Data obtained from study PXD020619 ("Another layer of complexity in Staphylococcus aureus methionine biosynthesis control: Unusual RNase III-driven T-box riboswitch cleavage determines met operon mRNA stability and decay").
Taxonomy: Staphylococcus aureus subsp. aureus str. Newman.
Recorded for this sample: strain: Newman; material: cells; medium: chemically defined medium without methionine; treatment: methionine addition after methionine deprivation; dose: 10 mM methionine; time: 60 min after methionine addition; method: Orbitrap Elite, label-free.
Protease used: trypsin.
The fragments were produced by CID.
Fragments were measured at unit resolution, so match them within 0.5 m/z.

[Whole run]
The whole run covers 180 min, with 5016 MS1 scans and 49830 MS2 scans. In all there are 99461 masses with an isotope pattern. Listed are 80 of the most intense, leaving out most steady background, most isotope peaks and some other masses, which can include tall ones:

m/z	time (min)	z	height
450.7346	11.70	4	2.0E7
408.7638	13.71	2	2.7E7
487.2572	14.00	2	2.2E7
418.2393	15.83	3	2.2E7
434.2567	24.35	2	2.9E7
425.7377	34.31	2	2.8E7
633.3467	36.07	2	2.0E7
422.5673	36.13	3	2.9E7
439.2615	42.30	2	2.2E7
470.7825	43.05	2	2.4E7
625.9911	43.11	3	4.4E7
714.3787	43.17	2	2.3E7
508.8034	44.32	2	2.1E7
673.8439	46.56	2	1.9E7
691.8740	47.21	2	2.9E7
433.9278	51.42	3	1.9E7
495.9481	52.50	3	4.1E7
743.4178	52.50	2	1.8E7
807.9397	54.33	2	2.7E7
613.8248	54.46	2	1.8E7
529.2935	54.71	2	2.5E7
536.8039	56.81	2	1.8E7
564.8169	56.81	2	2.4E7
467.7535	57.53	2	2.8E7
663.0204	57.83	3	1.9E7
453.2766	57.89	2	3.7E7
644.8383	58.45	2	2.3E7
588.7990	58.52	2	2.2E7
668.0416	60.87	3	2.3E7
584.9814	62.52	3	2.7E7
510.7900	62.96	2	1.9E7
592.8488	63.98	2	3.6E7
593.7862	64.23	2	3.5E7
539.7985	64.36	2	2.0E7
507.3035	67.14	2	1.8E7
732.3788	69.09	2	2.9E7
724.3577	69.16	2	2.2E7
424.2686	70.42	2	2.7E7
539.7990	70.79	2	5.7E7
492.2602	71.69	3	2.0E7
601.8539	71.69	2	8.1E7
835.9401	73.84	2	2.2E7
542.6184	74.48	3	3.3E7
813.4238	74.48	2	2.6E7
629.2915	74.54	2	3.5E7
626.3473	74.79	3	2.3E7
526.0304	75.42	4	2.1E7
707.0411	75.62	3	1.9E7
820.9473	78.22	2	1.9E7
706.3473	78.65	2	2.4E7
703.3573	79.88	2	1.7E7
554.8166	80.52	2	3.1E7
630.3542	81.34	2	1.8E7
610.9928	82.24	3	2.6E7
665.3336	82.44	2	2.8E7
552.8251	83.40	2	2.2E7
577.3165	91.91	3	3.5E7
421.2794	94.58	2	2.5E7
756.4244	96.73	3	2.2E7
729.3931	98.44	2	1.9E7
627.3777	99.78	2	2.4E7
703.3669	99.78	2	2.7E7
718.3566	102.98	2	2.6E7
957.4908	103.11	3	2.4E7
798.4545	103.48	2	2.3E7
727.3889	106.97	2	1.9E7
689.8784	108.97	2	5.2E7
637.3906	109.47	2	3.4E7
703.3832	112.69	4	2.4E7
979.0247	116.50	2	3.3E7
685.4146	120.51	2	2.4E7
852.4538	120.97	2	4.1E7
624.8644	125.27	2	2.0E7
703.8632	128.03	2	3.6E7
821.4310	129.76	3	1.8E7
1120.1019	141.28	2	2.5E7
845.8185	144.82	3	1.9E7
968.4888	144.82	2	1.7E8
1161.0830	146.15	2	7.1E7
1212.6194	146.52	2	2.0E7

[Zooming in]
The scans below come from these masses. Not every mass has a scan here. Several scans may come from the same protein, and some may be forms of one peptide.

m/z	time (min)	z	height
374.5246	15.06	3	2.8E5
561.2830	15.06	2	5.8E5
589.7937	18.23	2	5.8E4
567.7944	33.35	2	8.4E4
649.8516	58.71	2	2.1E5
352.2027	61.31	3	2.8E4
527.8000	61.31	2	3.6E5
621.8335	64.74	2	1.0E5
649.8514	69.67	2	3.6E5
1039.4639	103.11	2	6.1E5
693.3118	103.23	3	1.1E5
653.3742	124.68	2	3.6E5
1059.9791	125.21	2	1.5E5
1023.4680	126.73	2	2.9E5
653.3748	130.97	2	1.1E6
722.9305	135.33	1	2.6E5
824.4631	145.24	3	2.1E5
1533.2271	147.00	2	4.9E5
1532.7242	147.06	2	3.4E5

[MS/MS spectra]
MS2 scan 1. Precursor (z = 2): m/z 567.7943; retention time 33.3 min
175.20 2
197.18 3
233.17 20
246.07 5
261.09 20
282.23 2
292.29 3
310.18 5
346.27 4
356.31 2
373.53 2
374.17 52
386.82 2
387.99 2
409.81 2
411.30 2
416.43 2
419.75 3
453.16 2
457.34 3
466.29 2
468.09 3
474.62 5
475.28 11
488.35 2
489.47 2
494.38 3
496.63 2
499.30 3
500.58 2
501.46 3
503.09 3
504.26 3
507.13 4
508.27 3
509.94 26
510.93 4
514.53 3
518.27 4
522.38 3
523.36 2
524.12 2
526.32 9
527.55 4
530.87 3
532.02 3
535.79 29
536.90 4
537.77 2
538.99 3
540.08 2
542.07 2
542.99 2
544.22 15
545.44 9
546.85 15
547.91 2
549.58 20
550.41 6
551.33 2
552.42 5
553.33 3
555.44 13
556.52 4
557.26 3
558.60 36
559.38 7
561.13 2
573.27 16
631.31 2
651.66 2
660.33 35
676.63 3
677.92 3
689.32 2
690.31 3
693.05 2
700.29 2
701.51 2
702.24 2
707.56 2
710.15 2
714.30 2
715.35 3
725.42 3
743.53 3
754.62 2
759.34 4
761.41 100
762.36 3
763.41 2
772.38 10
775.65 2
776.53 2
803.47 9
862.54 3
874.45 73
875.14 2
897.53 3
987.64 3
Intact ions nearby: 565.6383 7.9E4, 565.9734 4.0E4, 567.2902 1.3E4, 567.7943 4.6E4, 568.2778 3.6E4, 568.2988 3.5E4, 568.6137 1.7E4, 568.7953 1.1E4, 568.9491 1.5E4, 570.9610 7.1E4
Identified fragments:
| m/z | ion |
|---|---|
| 175.20 | y1 |
| 233.17 | a2 |
| 246.07 | y2 |
| 261.09 | b2 |
| 346.27 | a3 |
| 374.17 | b3 |
| 475.28 | b4 |
| 544.22 | b5-H2O |
| 558.60 | prec-H2O^2 |
| 573.27 | y5 |
| 660.33 | y6 |
| 761.41 | y7 |
| 762.36 | y7 M+1 |
| 874.45 | y8 |
Best candidate: M[+15.9949]IITSPTEAR, 0.99

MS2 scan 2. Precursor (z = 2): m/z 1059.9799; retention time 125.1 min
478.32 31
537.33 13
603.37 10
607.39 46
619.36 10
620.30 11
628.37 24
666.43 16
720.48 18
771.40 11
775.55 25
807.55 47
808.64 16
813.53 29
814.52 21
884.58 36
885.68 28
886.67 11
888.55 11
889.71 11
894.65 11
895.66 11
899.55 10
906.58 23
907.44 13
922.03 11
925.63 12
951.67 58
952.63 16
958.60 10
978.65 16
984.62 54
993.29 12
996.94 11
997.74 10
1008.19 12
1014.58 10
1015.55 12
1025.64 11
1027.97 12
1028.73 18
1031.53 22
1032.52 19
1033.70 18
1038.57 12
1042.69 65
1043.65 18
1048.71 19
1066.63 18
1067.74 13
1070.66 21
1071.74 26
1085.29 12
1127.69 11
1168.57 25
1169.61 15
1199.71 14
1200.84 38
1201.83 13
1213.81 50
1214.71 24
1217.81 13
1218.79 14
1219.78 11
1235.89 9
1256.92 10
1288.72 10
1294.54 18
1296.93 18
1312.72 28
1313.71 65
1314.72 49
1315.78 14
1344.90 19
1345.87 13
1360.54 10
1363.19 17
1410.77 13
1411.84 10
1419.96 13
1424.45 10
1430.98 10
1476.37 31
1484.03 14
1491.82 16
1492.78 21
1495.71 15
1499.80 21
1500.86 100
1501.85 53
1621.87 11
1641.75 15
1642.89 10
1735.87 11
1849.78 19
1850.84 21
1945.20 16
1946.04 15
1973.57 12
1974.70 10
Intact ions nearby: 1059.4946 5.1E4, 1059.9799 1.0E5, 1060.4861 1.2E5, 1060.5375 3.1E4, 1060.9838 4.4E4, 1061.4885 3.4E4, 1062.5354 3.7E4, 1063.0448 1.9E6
Identified fragments:
| m/z | ion |
|---|---|
| 478.32 | y4 |
| 607.39 | y5 |
| 628.37 | b5 |
| 720.48 | y6 |
| 775.55 | b6 |
| 807.55 | y7 |
| 808.64 | y7 M+1 |
| 888.55 | b7-H2O |
| 894.65 | y8 |
| 906.58 | b7 |
| 907.44 | b7 M+1 |
| 925.63 | y16^2 |
| 951.67 | y9 |
| 952.63 | y9 M+1 |
| 1025.64 | a8 |
| 1066.63 | y10 |
| 1067.74 | y10 M+1 |
| 1168.57 | b9 |
| 1169.61 | b9 M+1 |
| 1213.81 | y11 |
| 1214.71 | y11 M+1 |
| 1312.72 | b11 |
| 1344.90 | y12 |
| 1345.87 | y12 M+1 |
| 1491.82 | y13 |
| 1495.71 | b13-NH3 |
| 1641.75 | b14 |
| 1642.89 | b14 M+1 |
| 1849.78 | y16 |
| 1850.84 | y16 M+1 |
Best candidate: [+57.0215]-VLDNEM[+15.9949]MFDGSSIEGFVR, 0.45; [+57.0215]-VLDNEMM[+15.9949]FDGSSIEGFVR, 0.30; anything else, 0.25

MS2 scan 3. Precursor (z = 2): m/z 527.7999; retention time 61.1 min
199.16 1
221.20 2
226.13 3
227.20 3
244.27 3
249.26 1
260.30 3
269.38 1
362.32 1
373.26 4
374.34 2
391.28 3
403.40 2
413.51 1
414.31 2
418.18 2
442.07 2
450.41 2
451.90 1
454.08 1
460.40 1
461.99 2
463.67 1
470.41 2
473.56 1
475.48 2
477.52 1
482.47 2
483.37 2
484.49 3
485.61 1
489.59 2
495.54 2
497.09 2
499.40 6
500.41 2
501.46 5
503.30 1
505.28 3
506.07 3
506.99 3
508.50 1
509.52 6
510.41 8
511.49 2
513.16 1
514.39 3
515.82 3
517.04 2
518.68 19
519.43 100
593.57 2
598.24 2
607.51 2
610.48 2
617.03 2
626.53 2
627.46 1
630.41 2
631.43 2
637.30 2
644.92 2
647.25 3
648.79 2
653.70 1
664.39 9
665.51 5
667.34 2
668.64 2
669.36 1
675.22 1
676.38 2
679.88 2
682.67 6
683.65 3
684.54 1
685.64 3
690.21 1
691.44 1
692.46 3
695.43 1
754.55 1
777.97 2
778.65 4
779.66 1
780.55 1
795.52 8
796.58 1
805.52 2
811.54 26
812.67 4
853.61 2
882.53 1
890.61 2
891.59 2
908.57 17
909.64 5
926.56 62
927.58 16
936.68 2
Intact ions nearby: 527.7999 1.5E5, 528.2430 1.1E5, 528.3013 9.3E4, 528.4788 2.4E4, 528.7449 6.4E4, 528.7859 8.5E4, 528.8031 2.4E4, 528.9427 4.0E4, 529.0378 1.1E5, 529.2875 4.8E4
Identified fragments:
| m/z | ion |
|---|---|
| 226.13 | b2-H2O |
| 227.20 | b2-NH3 |
| 244.27 | b2 |
| 260.30 | y2 |
| 391.28 | b3 |
| 501.46 | y4 |
| 518.68 | prec-H2O^2 |
| 664.39 | y5 or b5-H2O |
| 795.52 | b6 |
| 796.58 | b6 M+1 |
| 811.54 | y6 |
| 812.67 | y6 M+1 |
| 890.61 | b7-H2O |
| 908.57 | b7 |
| 926.56 | y7 |
| 927.58 | y7 M+1 |
Best candidate: KDFYQLLK, 0.99

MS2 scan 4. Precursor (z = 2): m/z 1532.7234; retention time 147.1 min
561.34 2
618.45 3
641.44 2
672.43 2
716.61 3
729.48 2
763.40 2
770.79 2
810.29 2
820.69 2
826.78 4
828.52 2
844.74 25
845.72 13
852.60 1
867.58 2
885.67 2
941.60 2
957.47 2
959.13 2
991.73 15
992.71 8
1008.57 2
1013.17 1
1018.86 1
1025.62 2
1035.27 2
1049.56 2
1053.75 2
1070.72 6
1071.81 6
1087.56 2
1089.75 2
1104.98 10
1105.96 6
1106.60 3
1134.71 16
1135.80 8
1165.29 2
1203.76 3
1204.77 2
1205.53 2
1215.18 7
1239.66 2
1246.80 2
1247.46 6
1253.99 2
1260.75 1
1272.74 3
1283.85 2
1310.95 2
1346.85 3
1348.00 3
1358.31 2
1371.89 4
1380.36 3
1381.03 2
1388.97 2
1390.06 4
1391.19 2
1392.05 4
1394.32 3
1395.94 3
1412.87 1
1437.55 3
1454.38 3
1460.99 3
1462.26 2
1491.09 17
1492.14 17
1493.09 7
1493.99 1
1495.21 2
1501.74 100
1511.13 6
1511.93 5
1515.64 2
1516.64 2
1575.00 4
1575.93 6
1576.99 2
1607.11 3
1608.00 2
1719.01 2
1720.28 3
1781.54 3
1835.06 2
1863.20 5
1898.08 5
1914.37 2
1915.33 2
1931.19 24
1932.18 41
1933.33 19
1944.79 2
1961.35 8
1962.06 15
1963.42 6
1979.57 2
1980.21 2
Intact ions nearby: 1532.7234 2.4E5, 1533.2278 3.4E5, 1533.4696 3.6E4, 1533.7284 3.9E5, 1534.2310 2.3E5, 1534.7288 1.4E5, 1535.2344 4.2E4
Identified fragments:
| m/z | ion |
|---|---|
| 826.78 | y8-H2O |
| 844.74 | y8 |
| 845.72 | y8 M+1 |
| 867.58 | b7-NH3 |
| 991.73 | y9 |
| 992.71 | y9 M+1 |
| 1104.98 | y10 |
| 1105.96 | y10 M+1 |
| 1134.71 | b9 |
| 1135.80 | b9 M+1 |
| 1203.76 | a10 |
| 1346.85 | b11 |
| 1390.06 | y12 |
| 1391.19 | y12 M+1 |
| 1491.09 | y13 |
| 1492.14 | y13 M+1 |
| 1575.00 | b13 |
| 1931.19 | y17 |
Best candidate: IEESDM[+15.9949]YLHPDLDTWVIFPWTAGQGK, 0.90

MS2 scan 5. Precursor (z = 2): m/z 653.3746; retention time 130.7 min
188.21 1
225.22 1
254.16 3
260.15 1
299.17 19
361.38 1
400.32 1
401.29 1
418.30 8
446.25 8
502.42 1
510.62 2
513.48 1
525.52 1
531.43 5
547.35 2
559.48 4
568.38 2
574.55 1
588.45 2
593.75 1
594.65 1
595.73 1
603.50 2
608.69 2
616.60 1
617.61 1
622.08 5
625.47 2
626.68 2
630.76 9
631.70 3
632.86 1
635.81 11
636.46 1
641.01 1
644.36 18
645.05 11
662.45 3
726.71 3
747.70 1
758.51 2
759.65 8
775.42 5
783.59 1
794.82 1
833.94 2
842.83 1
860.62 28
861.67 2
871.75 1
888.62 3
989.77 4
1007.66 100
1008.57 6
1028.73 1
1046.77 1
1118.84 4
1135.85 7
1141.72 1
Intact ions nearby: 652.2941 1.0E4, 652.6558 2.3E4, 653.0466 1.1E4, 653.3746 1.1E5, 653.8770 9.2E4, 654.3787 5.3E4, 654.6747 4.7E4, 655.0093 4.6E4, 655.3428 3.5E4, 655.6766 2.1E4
Identified fragments:
| m/z | ion |
|---|---|
| 299.17 | b2 |
| 446.25 | b3 |
| 531.43 | y5 |
| 547.35 | b4 |
| 559.48 | y10-H2O^2 |
| 568.38 | y10^2 |
| 662.45 | b5 |
| 759.65 | y7 |
| 775.42 | b6 |
| 860.62 | y8 |
| 861.67 | y8 M+1 |
| 888.62 | b7 |
| 989.77 | y9-H2O |
| 1007.66 | y9 |
| 1008.57 | y9 M+1 |
| 1135.85 | y10 |
Best candidate: [+57.0215]-LQFTDILGTIK, 0.80; anything else, 0.20

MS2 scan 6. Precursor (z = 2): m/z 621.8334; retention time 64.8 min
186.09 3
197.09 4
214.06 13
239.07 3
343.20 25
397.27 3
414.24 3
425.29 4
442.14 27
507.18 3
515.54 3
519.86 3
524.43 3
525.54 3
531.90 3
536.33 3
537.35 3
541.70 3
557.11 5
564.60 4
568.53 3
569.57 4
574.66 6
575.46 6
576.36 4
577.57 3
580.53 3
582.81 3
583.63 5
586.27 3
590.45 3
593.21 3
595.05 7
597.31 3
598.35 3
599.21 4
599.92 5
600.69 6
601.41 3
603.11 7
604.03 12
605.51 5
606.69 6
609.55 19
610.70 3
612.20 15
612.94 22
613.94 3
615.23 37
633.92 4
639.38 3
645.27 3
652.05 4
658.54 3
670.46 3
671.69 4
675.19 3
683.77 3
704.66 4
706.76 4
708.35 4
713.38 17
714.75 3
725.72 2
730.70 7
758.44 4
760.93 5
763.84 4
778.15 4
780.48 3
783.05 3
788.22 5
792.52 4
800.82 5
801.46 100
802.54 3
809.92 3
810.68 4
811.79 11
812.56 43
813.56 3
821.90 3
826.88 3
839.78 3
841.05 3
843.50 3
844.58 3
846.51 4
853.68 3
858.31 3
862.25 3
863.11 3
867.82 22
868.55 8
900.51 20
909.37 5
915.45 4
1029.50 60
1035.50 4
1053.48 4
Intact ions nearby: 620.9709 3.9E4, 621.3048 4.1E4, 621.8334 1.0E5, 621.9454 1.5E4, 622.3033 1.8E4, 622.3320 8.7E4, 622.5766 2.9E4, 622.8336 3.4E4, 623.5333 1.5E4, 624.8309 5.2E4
Identified fragments:
| m/z | ion |
|---|---|
| 186.09 | a2 |
| 197.09 | b2-NH3 |
| 214.06 | b2 |
| 343.20 | b3 |
| 414.24 | a4 |
| 442.14 | b4 |
| 612.94 | prec-H2O^2 |
| 708.35 | b7-NH3 |
| 801.46 | y7 |
| 802.54 | y7 M+1 |
| 900.51 | y8 |
| 1029.50 | y9 |
Best candidate: NVEVPVSQ[+0.9840]LEK, 0.65; anything else, 0.35

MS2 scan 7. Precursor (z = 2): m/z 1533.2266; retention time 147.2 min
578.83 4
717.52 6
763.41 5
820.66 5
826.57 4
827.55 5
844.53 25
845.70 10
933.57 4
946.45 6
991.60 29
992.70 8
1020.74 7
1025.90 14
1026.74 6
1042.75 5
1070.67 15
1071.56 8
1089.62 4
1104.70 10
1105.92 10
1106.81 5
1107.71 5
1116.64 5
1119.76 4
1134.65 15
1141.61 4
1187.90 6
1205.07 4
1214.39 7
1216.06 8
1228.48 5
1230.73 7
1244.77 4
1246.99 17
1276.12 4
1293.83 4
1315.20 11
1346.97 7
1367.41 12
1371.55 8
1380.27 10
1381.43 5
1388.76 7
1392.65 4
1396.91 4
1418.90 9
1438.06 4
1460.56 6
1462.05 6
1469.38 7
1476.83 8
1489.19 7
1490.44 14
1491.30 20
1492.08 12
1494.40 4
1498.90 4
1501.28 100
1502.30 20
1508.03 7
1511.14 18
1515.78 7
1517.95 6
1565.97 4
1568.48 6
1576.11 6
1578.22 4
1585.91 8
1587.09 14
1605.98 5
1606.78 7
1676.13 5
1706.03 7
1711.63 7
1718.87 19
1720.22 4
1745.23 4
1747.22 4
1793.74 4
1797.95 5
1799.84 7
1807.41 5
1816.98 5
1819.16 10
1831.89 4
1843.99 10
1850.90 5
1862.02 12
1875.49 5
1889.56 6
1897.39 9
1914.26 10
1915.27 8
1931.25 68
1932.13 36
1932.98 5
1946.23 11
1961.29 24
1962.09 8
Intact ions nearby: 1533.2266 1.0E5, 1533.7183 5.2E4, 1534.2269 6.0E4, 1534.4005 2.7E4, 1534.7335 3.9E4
Identified fragments:
| m/z | ion |
|---|---|
| 826.57 | y8-H2O |
| 827.55 | y8-NH3 |
| 844.53 | y8 |
| 845.70 | y8 M+1 |
| 991.60 | y9 |
| 992.70 | y9 M+1 |
| 1025.90 | y18-H2O^2 |
| 1104.70 | y10 |
| 1116.64 | b9-H2O |
| 1134.65 | b9 |
| 1367.41 | b23^2 |
| 1605.98 | y14 |
| 1718.87 | y15 |
| 1816.98 | y16-NH3 |
| 1843.99 | b15-H2O |
| 1862.02 | b15 |
| 1931.25 | y17 |
| 1932.13 | y17 M+1 |
Best candidate: IEESDM[+15.9949]YLHPDLDTWVIFPWTAGQGK via the M+1 peak, 0.75; IEESDMYLH[+15.9949]PDLDTWVIFPWTAGQGK via the M+1 peak, 0.05; anything else, 0.20

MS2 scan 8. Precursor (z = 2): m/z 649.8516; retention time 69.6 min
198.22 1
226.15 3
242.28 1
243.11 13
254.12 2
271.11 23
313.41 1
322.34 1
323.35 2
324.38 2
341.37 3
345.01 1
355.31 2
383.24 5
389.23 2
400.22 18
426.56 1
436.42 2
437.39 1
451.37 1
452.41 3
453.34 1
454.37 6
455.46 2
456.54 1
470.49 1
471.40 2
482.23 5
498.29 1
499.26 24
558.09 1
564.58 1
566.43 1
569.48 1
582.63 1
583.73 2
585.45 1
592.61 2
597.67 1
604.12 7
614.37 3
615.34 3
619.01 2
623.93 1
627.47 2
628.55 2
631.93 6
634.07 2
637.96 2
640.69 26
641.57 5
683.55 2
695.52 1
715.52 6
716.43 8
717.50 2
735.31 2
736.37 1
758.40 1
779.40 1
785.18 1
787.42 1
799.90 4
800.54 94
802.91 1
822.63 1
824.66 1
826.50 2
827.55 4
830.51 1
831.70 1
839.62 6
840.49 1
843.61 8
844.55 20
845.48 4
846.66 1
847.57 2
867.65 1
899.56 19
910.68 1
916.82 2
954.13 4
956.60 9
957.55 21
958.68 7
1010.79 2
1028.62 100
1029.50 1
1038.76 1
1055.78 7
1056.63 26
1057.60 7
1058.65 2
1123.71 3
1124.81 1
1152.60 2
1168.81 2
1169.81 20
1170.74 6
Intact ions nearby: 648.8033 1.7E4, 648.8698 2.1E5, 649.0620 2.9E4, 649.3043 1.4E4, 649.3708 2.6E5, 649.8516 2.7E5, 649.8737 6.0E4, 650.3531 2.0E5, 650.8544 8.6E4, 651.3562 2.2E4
Identified fragments:
| m/z | ion |
|---|---|
| 243.11 | a2 |
| 254.12 | b2-NH3 |
| 271.11 | b2 |
| 383.24 | b3-NH3 |
| 400.22 | b3 |
| 482.23 | b4-NH3 |
| 499.26 | b4 |
| 640.69 | prec-H2O^2 |
| 800.54 | y7 |
| 899.56 | y8 |
| 1028.62 | y9 |
| 1029.50 | y9 M+1 |
Best candidate: [+57.0215]-NVEVPVSQLEK, 0.55; anything else, 0.45

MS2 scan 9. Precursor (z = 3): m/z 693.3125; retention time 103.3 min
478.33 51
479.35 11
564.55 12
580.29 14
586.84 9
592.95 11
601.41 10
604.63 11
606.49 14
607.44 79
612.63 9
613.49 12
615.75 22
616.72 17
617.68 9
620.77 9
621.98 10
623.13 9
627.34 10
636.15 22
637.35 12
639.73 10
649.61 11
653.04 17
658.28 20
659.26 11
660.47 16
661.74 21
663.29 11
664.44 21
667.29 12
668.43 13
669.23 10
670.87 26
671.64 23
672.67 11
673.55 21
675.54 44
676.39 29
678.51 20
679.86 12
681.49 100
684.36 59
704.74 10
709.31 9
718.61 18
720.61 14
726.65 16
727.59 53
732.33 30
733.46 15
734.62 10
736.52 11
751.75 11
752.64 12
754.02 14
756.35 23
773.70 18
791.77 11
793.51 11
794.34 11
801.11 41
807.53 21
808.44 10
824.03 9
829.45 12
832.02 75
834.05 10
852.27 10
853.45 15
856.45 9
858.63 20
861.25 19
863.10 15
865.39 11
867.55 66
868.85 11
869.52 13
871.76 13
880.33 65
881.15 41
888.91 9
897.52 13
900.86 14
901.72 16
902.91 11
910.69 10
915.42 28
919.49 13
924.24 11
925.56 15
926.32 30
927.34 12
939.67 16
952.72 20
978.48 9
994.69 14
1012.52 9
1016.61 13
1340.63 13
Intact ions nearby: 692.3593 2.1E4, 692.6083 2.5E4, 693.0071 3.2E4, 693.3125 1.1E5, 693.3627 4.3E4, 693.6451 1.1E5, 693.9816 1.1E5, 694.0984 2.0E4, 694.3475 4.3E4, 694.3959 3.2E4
Identified fragments:
| m/z | ion |
|---|---|
| 478.33 | y4 |
| 479.35 | y4 M+1 |
| 564.55 | b9^2 |
| 592.95 | b10^2 |
| 607.44 | y5 |
| 679.86 | b12^2 |
| 720.61 | y6 |
| 727.59 | b13-H2O^2 |
| 736.52 | b13^2 |
| 801.11 | b14^2 |
| 807.53 | y7 |
| 808.44 | y7 M+1 |
| 829.45 | b15^2 |
| 865.39 | b7 |
| 952.72 | b17^2 |
| 1012.52 | b8 |
Best candidate: VLDNEM[+15.9949]M[+15.9949]FDGSSIEGFVR, 0.90

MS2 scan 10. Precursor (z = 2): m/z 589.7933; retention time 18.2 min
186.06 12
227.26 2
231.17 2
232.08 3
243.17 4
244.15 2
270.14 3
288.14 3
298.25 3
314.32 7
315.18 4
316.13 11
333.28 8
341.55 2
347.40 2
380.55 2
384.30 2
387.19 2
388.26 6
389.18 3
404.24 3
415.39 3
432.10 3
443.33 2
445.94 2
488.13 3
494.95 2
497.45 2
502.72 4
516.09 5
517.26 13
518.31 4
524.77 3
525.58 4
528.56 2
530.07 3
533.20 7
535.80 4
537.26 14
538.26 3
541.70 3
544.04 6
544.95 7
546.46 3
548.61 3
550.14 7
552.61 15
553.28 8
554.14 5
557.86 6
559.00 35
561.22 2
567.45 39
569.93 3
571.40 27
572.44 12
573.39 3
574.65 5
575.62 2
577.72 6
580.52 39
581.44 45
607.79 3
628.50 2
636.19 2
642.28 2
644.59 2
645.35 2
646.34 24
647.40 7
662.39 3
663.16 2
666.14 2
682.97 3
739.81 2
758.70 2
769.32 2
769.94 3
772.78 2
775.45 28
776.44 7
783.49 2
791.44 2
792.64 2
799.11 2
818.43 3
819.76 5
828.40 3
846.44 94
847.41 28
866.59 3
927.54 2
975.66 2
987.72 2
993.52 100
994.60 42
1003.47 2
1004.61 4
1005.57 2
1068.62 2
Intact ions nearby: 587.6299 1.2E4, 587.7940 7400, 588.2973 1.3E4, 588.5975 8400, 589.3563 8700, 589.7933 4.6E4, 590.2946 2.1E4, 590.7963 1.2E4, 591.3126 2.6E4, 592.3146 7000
Identified fragments:
| m/z | ion |
|---|---|
| 316.13 | b2-NH3 |
| 333.28 | b2 |
| 388.26 | y3 |
| 404.24 | b3 |
| 517.26 | y4 |
| 518.31 | y4 M+1 |
| 580.52 | prec-H2O^2 |
| 646.34 | y5 |
| 647.40 | y5 M+1 |
| 662.39 | b5 |
| 775.45 | y6 |
| 776.44 | y6 M+1 |
| 791.44 | b6 |
| 828.40 | y7-H2O |
| 846.44 | y7 |
| 847.41 | y7 M+1 |
| 993.52 | y8 |
| 994.60 | y8 M+1 |
| 1004.61 | b8 |
| 1005.57 | b8 M+1 |
Best candidate: K[+57.0215]FAEEENVR, 0.45; [+57.0215]-KFAEEENVR, 0.40

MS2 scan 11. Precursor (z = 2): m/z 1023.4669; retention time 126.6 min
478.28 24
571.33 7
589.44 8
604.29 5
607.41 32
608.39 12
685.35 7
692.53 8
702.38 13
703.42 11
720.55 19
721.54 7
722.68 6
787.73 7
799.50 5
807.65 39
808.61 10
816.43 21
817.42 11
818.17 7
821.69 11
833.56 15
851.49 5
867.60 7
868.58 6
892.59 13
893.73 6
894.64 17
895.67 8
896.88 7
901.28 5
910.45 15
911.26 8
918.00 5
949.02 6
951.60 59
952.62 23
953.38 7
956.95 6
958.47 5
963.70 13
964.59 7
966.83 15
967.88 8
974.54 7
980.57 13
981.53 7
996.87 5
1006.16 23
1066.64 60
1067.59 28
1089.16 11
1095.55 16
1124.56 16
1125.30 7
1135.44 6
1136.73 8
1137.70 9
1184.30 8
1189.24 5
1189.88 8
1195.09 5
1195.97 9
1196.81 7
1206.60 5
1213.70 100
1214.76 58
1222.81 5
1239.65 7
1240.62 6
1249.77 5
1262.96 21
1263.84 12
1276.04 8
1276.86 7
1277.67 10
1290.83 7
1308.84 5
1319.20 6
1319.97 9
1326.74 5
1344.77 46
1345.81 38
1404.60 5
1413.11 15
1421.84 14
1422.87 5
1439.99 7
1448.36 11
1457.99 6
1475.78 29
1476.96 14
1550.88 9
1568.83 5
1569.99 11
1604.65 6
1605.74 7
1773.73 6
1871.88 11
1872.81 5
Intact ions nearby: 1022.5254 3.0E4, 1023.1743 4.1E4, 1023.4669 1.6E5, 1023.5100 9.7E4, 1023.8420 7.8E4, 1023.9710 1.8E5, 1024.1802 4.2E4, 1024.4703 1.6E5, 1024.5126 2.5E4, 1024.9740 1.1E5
Against scan 9, the neutral mass is about 32.00 Da lighter. Recurring here: scan 9's y4, y5, y6 and y7. Moved by the same mass: that scan's b7 to 833.56, b8 to 980.57.
Identified fragments:
| m/z | ion |
|---|---|
| 478.28 | y4 |
| 571.33 | b5 |
| 589.44 | y5-H2O |
| 607.41 | y5 |
| 608.39 | y5 M+1 |
| 685.35 | b6-NH3 |
| 702.38 | b6 |
| 720.55 | y6 |
| 721.54 | y6 M+1 |
| 807.65 | y7 |
| 808.61 | y7 M+1 |
| 816.43 | b7-NH3 |
| 817.42 | b7-NH3 M+1 |
| 833.56 | b7 |
| 894.64 | y8 |
| 895.67 | y8 M+1 |
| 951.60 | y9 |
| 952.62 | y9 M+1 |
| 980.57 | b8 |
| 981.53 | b8 M+1 |
| 1066.64 | y10 |
| 1067.59 | y10 M+1 |
| 1095.55 | b9 |
| 1124.56 | a10 |
| 1213.70 | y11 |
| 1214.76 | y11 M+1 |
| 1239.65 | b11 |
| 1240.62 | b11 M+1 |
| 1344.77 | y12 |
| 1345.81 | y12 M+1 |
| 1475.78 | y13 |
| 1476.96 | y13 M+1 |
| 1568.83 | b14 |
| 1871.88 | b17 |
| 1872.81 | b17 M+1 |
Best candidate: VLDNEMMFDGSSIEGFVR, 0.99

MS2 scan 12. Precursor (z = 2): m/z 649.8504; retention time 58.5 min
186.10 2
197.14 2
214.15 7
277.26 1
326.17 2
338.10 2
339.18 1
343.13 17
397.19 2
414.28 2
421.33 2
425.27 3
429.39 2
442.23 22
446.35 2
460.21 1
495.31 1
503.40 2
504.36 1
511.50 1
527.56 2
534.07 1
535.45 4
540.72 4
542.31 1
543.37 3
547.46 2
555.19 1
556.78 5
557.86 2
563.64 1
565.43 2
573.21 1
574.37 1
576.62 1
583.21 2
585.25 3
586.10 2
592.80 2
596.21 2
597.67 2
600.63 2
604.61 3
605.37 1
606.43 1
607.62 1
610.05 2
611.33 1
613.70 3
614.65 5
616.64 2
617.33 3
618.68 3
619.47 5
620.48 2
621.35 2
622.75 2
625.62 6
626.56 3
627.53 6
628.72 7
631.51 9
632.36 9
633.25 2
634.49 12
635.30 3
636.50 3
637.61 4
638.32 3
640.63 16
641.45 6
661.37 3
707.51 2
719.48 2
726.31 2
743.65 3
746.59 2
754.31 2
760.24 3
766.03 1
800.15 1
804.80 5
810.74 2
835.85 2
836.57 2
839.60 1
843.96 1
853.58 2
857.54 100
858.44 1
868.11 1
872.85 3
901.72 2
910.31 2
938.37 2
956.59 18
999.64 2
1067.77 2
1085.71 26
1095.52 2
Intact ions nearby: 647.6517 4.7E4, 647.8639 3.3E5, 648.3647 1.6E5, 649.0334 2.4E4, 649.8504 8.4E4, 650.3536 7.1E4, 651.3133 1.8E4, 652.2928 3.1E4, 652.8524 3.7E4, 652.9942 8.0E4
Identified fragments:
| m/z | ion |
|---|---|
| 197.14 | b2-NH3 |
| 214.15 | b2 |
| 343.13 | b3 |
| 425.27 | b4-NH3 |
| 442.23 | b4 |
| 446.35 | y3 |
| 543.37 | y9^2 |
| 592.80 | y10^2 |
| 638.32 | b6 |
| 640.63 | prec-H2O^2 |
| 661.37 | y5 |
| 707.51 | b7-H2O |
| 857.54 | y7 |
| 858.44 | y7 M+1 |
| 956.59 | y8 |
| 1085.71 | y9 |
Best candidate: NVEVPVSQLE[+57.0215]K, 0.40; NVEVPVSQLEK[+57.0215], 0.35; anything else, 0.25

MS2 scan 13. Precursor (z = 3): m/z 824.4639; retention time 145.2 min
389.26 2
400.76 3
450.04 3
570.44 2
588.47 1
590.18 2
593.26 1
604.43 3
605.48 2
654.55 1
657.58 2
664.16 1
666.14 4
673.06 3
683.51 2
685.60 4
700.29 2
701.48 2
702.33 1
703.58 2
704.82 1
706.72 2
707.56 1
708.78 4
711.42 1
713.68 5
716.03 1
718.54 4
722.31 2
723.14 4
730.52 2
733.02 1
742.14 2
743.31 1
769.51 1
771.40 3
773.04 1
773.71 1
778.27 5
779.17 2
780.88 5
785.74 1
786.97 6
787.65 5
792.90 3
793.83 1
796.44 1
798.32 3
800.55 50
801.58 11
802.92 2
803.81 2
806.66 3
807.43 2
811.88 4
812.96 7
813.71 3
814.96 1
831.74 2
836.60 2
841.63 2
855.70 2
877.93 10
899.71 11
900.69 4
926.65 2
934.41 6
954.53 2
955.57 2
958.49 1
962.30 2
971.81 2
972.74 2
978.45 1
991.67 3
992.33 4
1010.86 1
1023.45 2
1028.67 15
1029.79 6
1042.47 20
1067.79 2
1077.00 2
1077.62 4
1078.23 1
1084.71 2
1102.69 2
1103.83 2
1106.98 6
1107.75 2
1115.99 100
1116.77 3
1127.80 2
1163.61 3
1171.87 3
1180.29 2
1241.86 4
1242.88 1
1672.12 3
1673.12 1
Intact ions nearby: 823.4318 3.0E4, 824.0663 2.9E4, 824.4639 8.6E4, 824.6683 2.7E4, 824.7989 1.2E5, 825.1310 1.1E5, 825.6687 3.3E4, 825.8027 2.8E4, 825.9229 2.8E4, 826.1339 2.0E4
Identified fragments:
| m/z | ion |
|---|---|
| 604.43 | y5 |
| 673.06 | b12^2 |
| 713.68 | b13-H2O^2 |
| 718.54 | b6 |
| 800.55 | y7 |
| 801.58 | y7 M+1 |
| 877.93 | y16^2 |
| 899.71 | y8 |
| 900.69 | y8 M+1 |
| 934.41 | y17^2 |
| 991.67 | y18^2 |
| 1028.67 | y9 |
| 1029.79 | y9 M+1 |
| 1042.47 | y19^2 or b19^2 |
| 1115.99 | y20^2 |
| 1241.86 | y11 |
| 1242.88 | y11 M+1 |
| 1672.12 | b15 |
| 1673.12 | b15 M+1 |
Best candidate: LQFTDILGTIKNVEVPVSQLEK, 0.99

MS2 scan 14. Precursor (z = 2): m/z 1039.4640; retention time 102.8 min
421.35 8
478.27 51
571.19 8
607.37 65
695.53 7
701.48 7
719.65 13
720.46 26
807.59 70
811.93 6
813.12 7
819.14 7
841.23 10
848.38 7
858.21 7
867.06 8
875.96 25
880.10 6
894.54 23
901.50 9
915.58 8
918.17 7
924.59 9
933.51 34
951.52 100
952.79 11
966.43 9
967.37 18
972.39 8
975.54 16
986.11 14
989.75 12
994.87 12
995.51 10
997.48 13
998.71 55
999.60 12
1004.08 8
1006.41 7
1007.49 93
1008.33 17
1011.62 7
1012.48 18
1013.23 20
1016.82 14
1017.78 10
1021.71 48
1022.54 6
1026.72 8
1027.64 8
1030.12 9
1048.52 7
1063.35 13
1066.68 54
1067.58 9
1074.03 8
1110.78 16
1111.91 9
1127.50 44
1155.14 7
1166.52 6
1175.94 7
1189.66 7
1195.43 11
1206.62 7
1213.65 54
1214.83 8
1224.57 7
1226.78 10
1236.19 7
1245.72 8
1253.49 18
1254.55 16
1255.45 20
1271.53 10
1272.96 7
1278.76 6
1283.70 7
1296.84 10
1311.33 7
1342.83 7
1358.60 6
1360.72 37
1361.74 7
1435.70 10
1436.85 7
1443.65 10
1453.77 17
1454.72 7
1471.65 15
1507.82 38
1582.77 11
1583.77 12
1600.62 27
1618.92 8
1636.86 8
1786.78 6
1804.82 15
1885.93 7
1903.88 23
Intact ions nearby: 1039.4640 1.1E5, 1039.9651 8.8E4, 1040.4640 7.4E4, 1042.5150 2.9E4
Same neutral mass as scan 9, at another charge and at about the same time. Shared peaks include scan 9's b8, y4, y5, y6 and y7.
Identified fragments:
| m/z | ion |
|---|---|
| 421.35 | y3 |
| 478.27 | y4 |
| 571.19 | b5 |
| 607.37 | y5 |
| 701.48 | b6-NH3 |
| 720.46 | y6 |
| 807.59 | y7 |
| 819.14 | y14^2 |
| 848.38 | b7-NH3 |
| 867.06 | y15-H2O^2 |
| 875.96 | y15^2 |
| 894.54 | y8 |
| 924.59 | y16-H2O^2 |
| 933.51 | y16^2 |
| 951.52 | y9 |
| 995.51 | b8-NH3 |
| 1012.48 | b8 |
| 1048.52 | y10-H2O |
| 1066.68 | y10 |
| 1067.58 | y10 M+1 |
| 1127.50 | b9 |
| 1166.52 | b10-H2O |
| 1213.65 | y11 |
| 1214.83 | y11 M+1 |
| 1253.49 | b11-H2O |
| 1271.53 | b11 |
| 1358.60 | b12 |
| 1360.72 | y12 |
| 1361.74 | y12 M+1 |
| 1443.65 | a13 |
| 1471.65 | b13 |
| 1507.82 | y13 |
| 1582.77 | b14-H2O |
| 1583.77 | b14-NH3 |
| 1600.62 | b14 |
| 1636.86 | y14 |
| 1786.78 | b16-H2O |
| 1804.82 | b16 |
| 1885.93 | b17-H2O |
| 1903.88 | b17 |
Best candidate: VLDNEM[+15.9949]M[+15.9949]FDGSSIEGFVR, 0.99

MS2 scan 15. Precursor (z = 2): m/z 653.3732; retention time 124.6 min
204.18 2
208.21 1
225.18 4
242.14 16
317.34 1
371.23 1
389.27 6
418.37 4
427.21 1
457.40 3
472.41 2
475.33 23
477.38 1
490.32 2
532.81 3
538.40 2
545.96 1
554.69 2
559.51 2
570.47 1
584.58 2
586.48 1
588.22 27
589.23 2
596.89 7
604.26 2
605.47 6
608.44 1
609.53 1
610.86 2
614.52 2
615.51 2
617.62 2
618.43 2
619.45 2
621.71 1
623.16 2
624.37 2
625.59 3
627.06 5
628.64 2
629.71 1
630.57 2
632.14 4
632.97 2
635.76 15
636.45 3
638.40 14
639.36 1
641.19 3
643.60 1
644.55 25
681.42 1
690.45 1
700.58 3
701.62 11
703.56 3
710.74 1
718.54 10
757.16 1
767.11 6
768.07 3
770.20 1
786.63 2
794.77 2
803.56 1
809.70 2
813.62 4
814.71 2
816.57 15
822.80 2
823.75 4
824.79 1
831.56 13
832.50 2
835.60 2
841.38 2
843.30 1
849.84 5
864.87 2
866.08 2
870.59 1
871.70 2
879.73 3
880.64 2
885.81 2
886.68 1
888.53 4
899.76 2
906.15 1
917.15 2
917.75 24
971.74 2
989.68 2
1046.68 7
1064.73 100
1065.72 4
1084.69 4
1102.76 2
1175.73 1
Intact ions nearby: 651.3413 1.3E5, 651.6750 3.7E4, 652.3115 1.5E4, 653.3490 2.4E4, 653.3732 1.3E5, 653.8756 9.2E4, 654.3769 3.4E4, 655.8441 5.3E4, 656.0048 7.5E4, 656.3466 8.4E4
Identified fragments: none made
Best candidate: unknown

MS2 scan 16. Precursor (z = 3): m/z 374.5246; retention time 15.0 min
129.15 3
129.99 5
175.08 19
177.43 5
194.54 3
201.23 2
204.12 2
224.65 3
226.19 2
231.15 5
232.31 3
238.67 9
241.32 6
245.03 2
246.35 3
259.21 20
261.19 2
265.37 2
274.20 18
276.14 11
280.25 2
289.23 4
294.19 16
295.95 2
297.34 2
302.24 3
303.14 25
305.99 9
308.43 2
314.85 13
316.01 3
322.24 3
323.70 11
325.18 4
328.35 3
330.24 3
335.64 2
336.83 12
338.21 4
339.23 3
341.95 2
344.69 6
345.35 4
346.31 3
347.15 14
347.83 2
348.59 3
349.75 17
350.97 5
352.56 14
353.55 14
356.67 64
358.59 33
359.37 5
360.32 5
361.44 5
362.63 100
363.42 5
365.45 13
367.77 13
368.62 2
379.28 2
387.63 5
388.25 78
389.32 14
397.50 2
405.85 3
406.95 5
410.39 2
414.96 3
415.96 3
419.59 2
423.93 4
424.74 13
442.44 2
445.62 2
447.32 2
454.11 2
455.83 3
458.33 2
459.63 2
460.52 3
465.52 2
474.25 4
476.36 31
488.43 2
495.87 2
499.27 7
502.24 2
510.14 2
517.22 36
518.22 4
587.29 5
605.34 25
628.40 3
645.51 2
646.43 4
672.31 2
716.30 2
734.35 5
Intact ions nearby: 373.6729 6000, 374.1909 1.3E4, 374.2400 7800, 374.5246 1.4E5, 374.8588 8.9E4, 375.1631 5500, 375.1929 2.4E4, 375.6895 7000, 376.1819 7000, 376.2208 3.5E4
Identified fragments:
| m/z | ion |
|---|---|
| 175.08 | y1 |
| 238.67 | b4^2 |
| 259.21 | y4^2 or b2-NH3 |
| 274.20 | y2 |
| 276.14 | b2 |
| 294.19 | b5-H2O^2 |
| 303.14 | b5^2 |
| 314.85 | y5-H2O^2 |
| 323.70 | y5^2 |
| 347.15 | b3 |
| 358.59 | b6-H2O^2 |
| 367.77 | b6^2 |
| 388.25 | y3 |
| 389.32 | y3 M+1 |
| 424.74 | b7^2 |
| 476.36 | b4 |
| 517.22 | y4 |
| 518.22 | y4 M+1 |
| 605.34 | b5 |
| 734.35 | b6 |
Best candidate: KFAEEENVR, 0.99

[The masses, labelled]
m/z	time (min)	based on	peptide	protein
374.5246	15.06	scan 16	KFAEEENVR	glnA
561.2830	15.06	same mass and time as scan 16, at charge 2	KFAEEENVR	glnA
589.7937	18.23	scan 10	K[+57.0215]FAEEENVR (site uncertain)	glnA
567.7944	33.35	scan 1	M[+15.9949]IITSPTEAR	stbD
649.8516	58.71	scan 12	NVEVPVSQLE[+57.0215]K (only a guess)	glnA, if the peptide is right
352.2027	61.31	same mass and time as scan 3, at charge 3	KDFYQLLK	stbD
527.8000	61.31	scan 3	KDFYQLLK	stbD
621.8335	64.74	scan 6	NVEVPVSQ[+0.9840]LEK (uncertain)	glnA, if the peptide is right
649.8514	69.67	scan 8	[+57.0215]-NVEVPVSQLEK (uncertain)	glnA, if the peptide is right
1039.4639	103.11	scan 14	VLDNEM[+15.9949]M[+15.9949]FDGSSIEGFVR	glnA
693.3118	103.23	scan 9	VLDNEM[+15.9949]M[+15.9949]FDGSSIEGFVR	glnA
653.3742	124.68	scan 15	unlabelled	-
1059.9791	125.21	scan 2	[+57.0215]-VLDNEM[+15.9949]MFDGSSIEGFVR (only a guess)	glnA, if the peptide is right
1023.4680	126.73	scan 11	VLDNEMMFDGSSIEGFVR	glnA
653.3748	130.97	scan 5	[+57.0215]-LQFTDILGTIK (uncertain)	glnA, if the peptide is right
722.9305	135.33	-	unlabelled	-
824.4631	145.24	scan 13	LQFTDILGTIKNVEVPVSQLEK	glnA
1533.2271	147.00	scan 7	IEESDM[+15.9949]YLHPDLDTWVIFPWTAGQGK via the M+1 peak (uncertain)	glnA, if the peptide is right
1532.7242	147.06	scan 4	IEESDM[+15.9949]YLHPDLDTWVIFPWTAGQGK	glnA

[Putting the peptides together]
- Scans 1 and 3: 2 peptides of Antitoxin (stbD, A0A0H3KAD9). These scans cover residues 1-18 of its 85 residues.
- Scans 4, 9, 10, 11, 13, 14 and 16: 4 peptides of Glutamine synthetase (glnA, P0A040). These scans cover residues 13-21 and 25-90 of its 446 residues. Scans 2, 5, 6, 7, 8 and 12 may belong here too.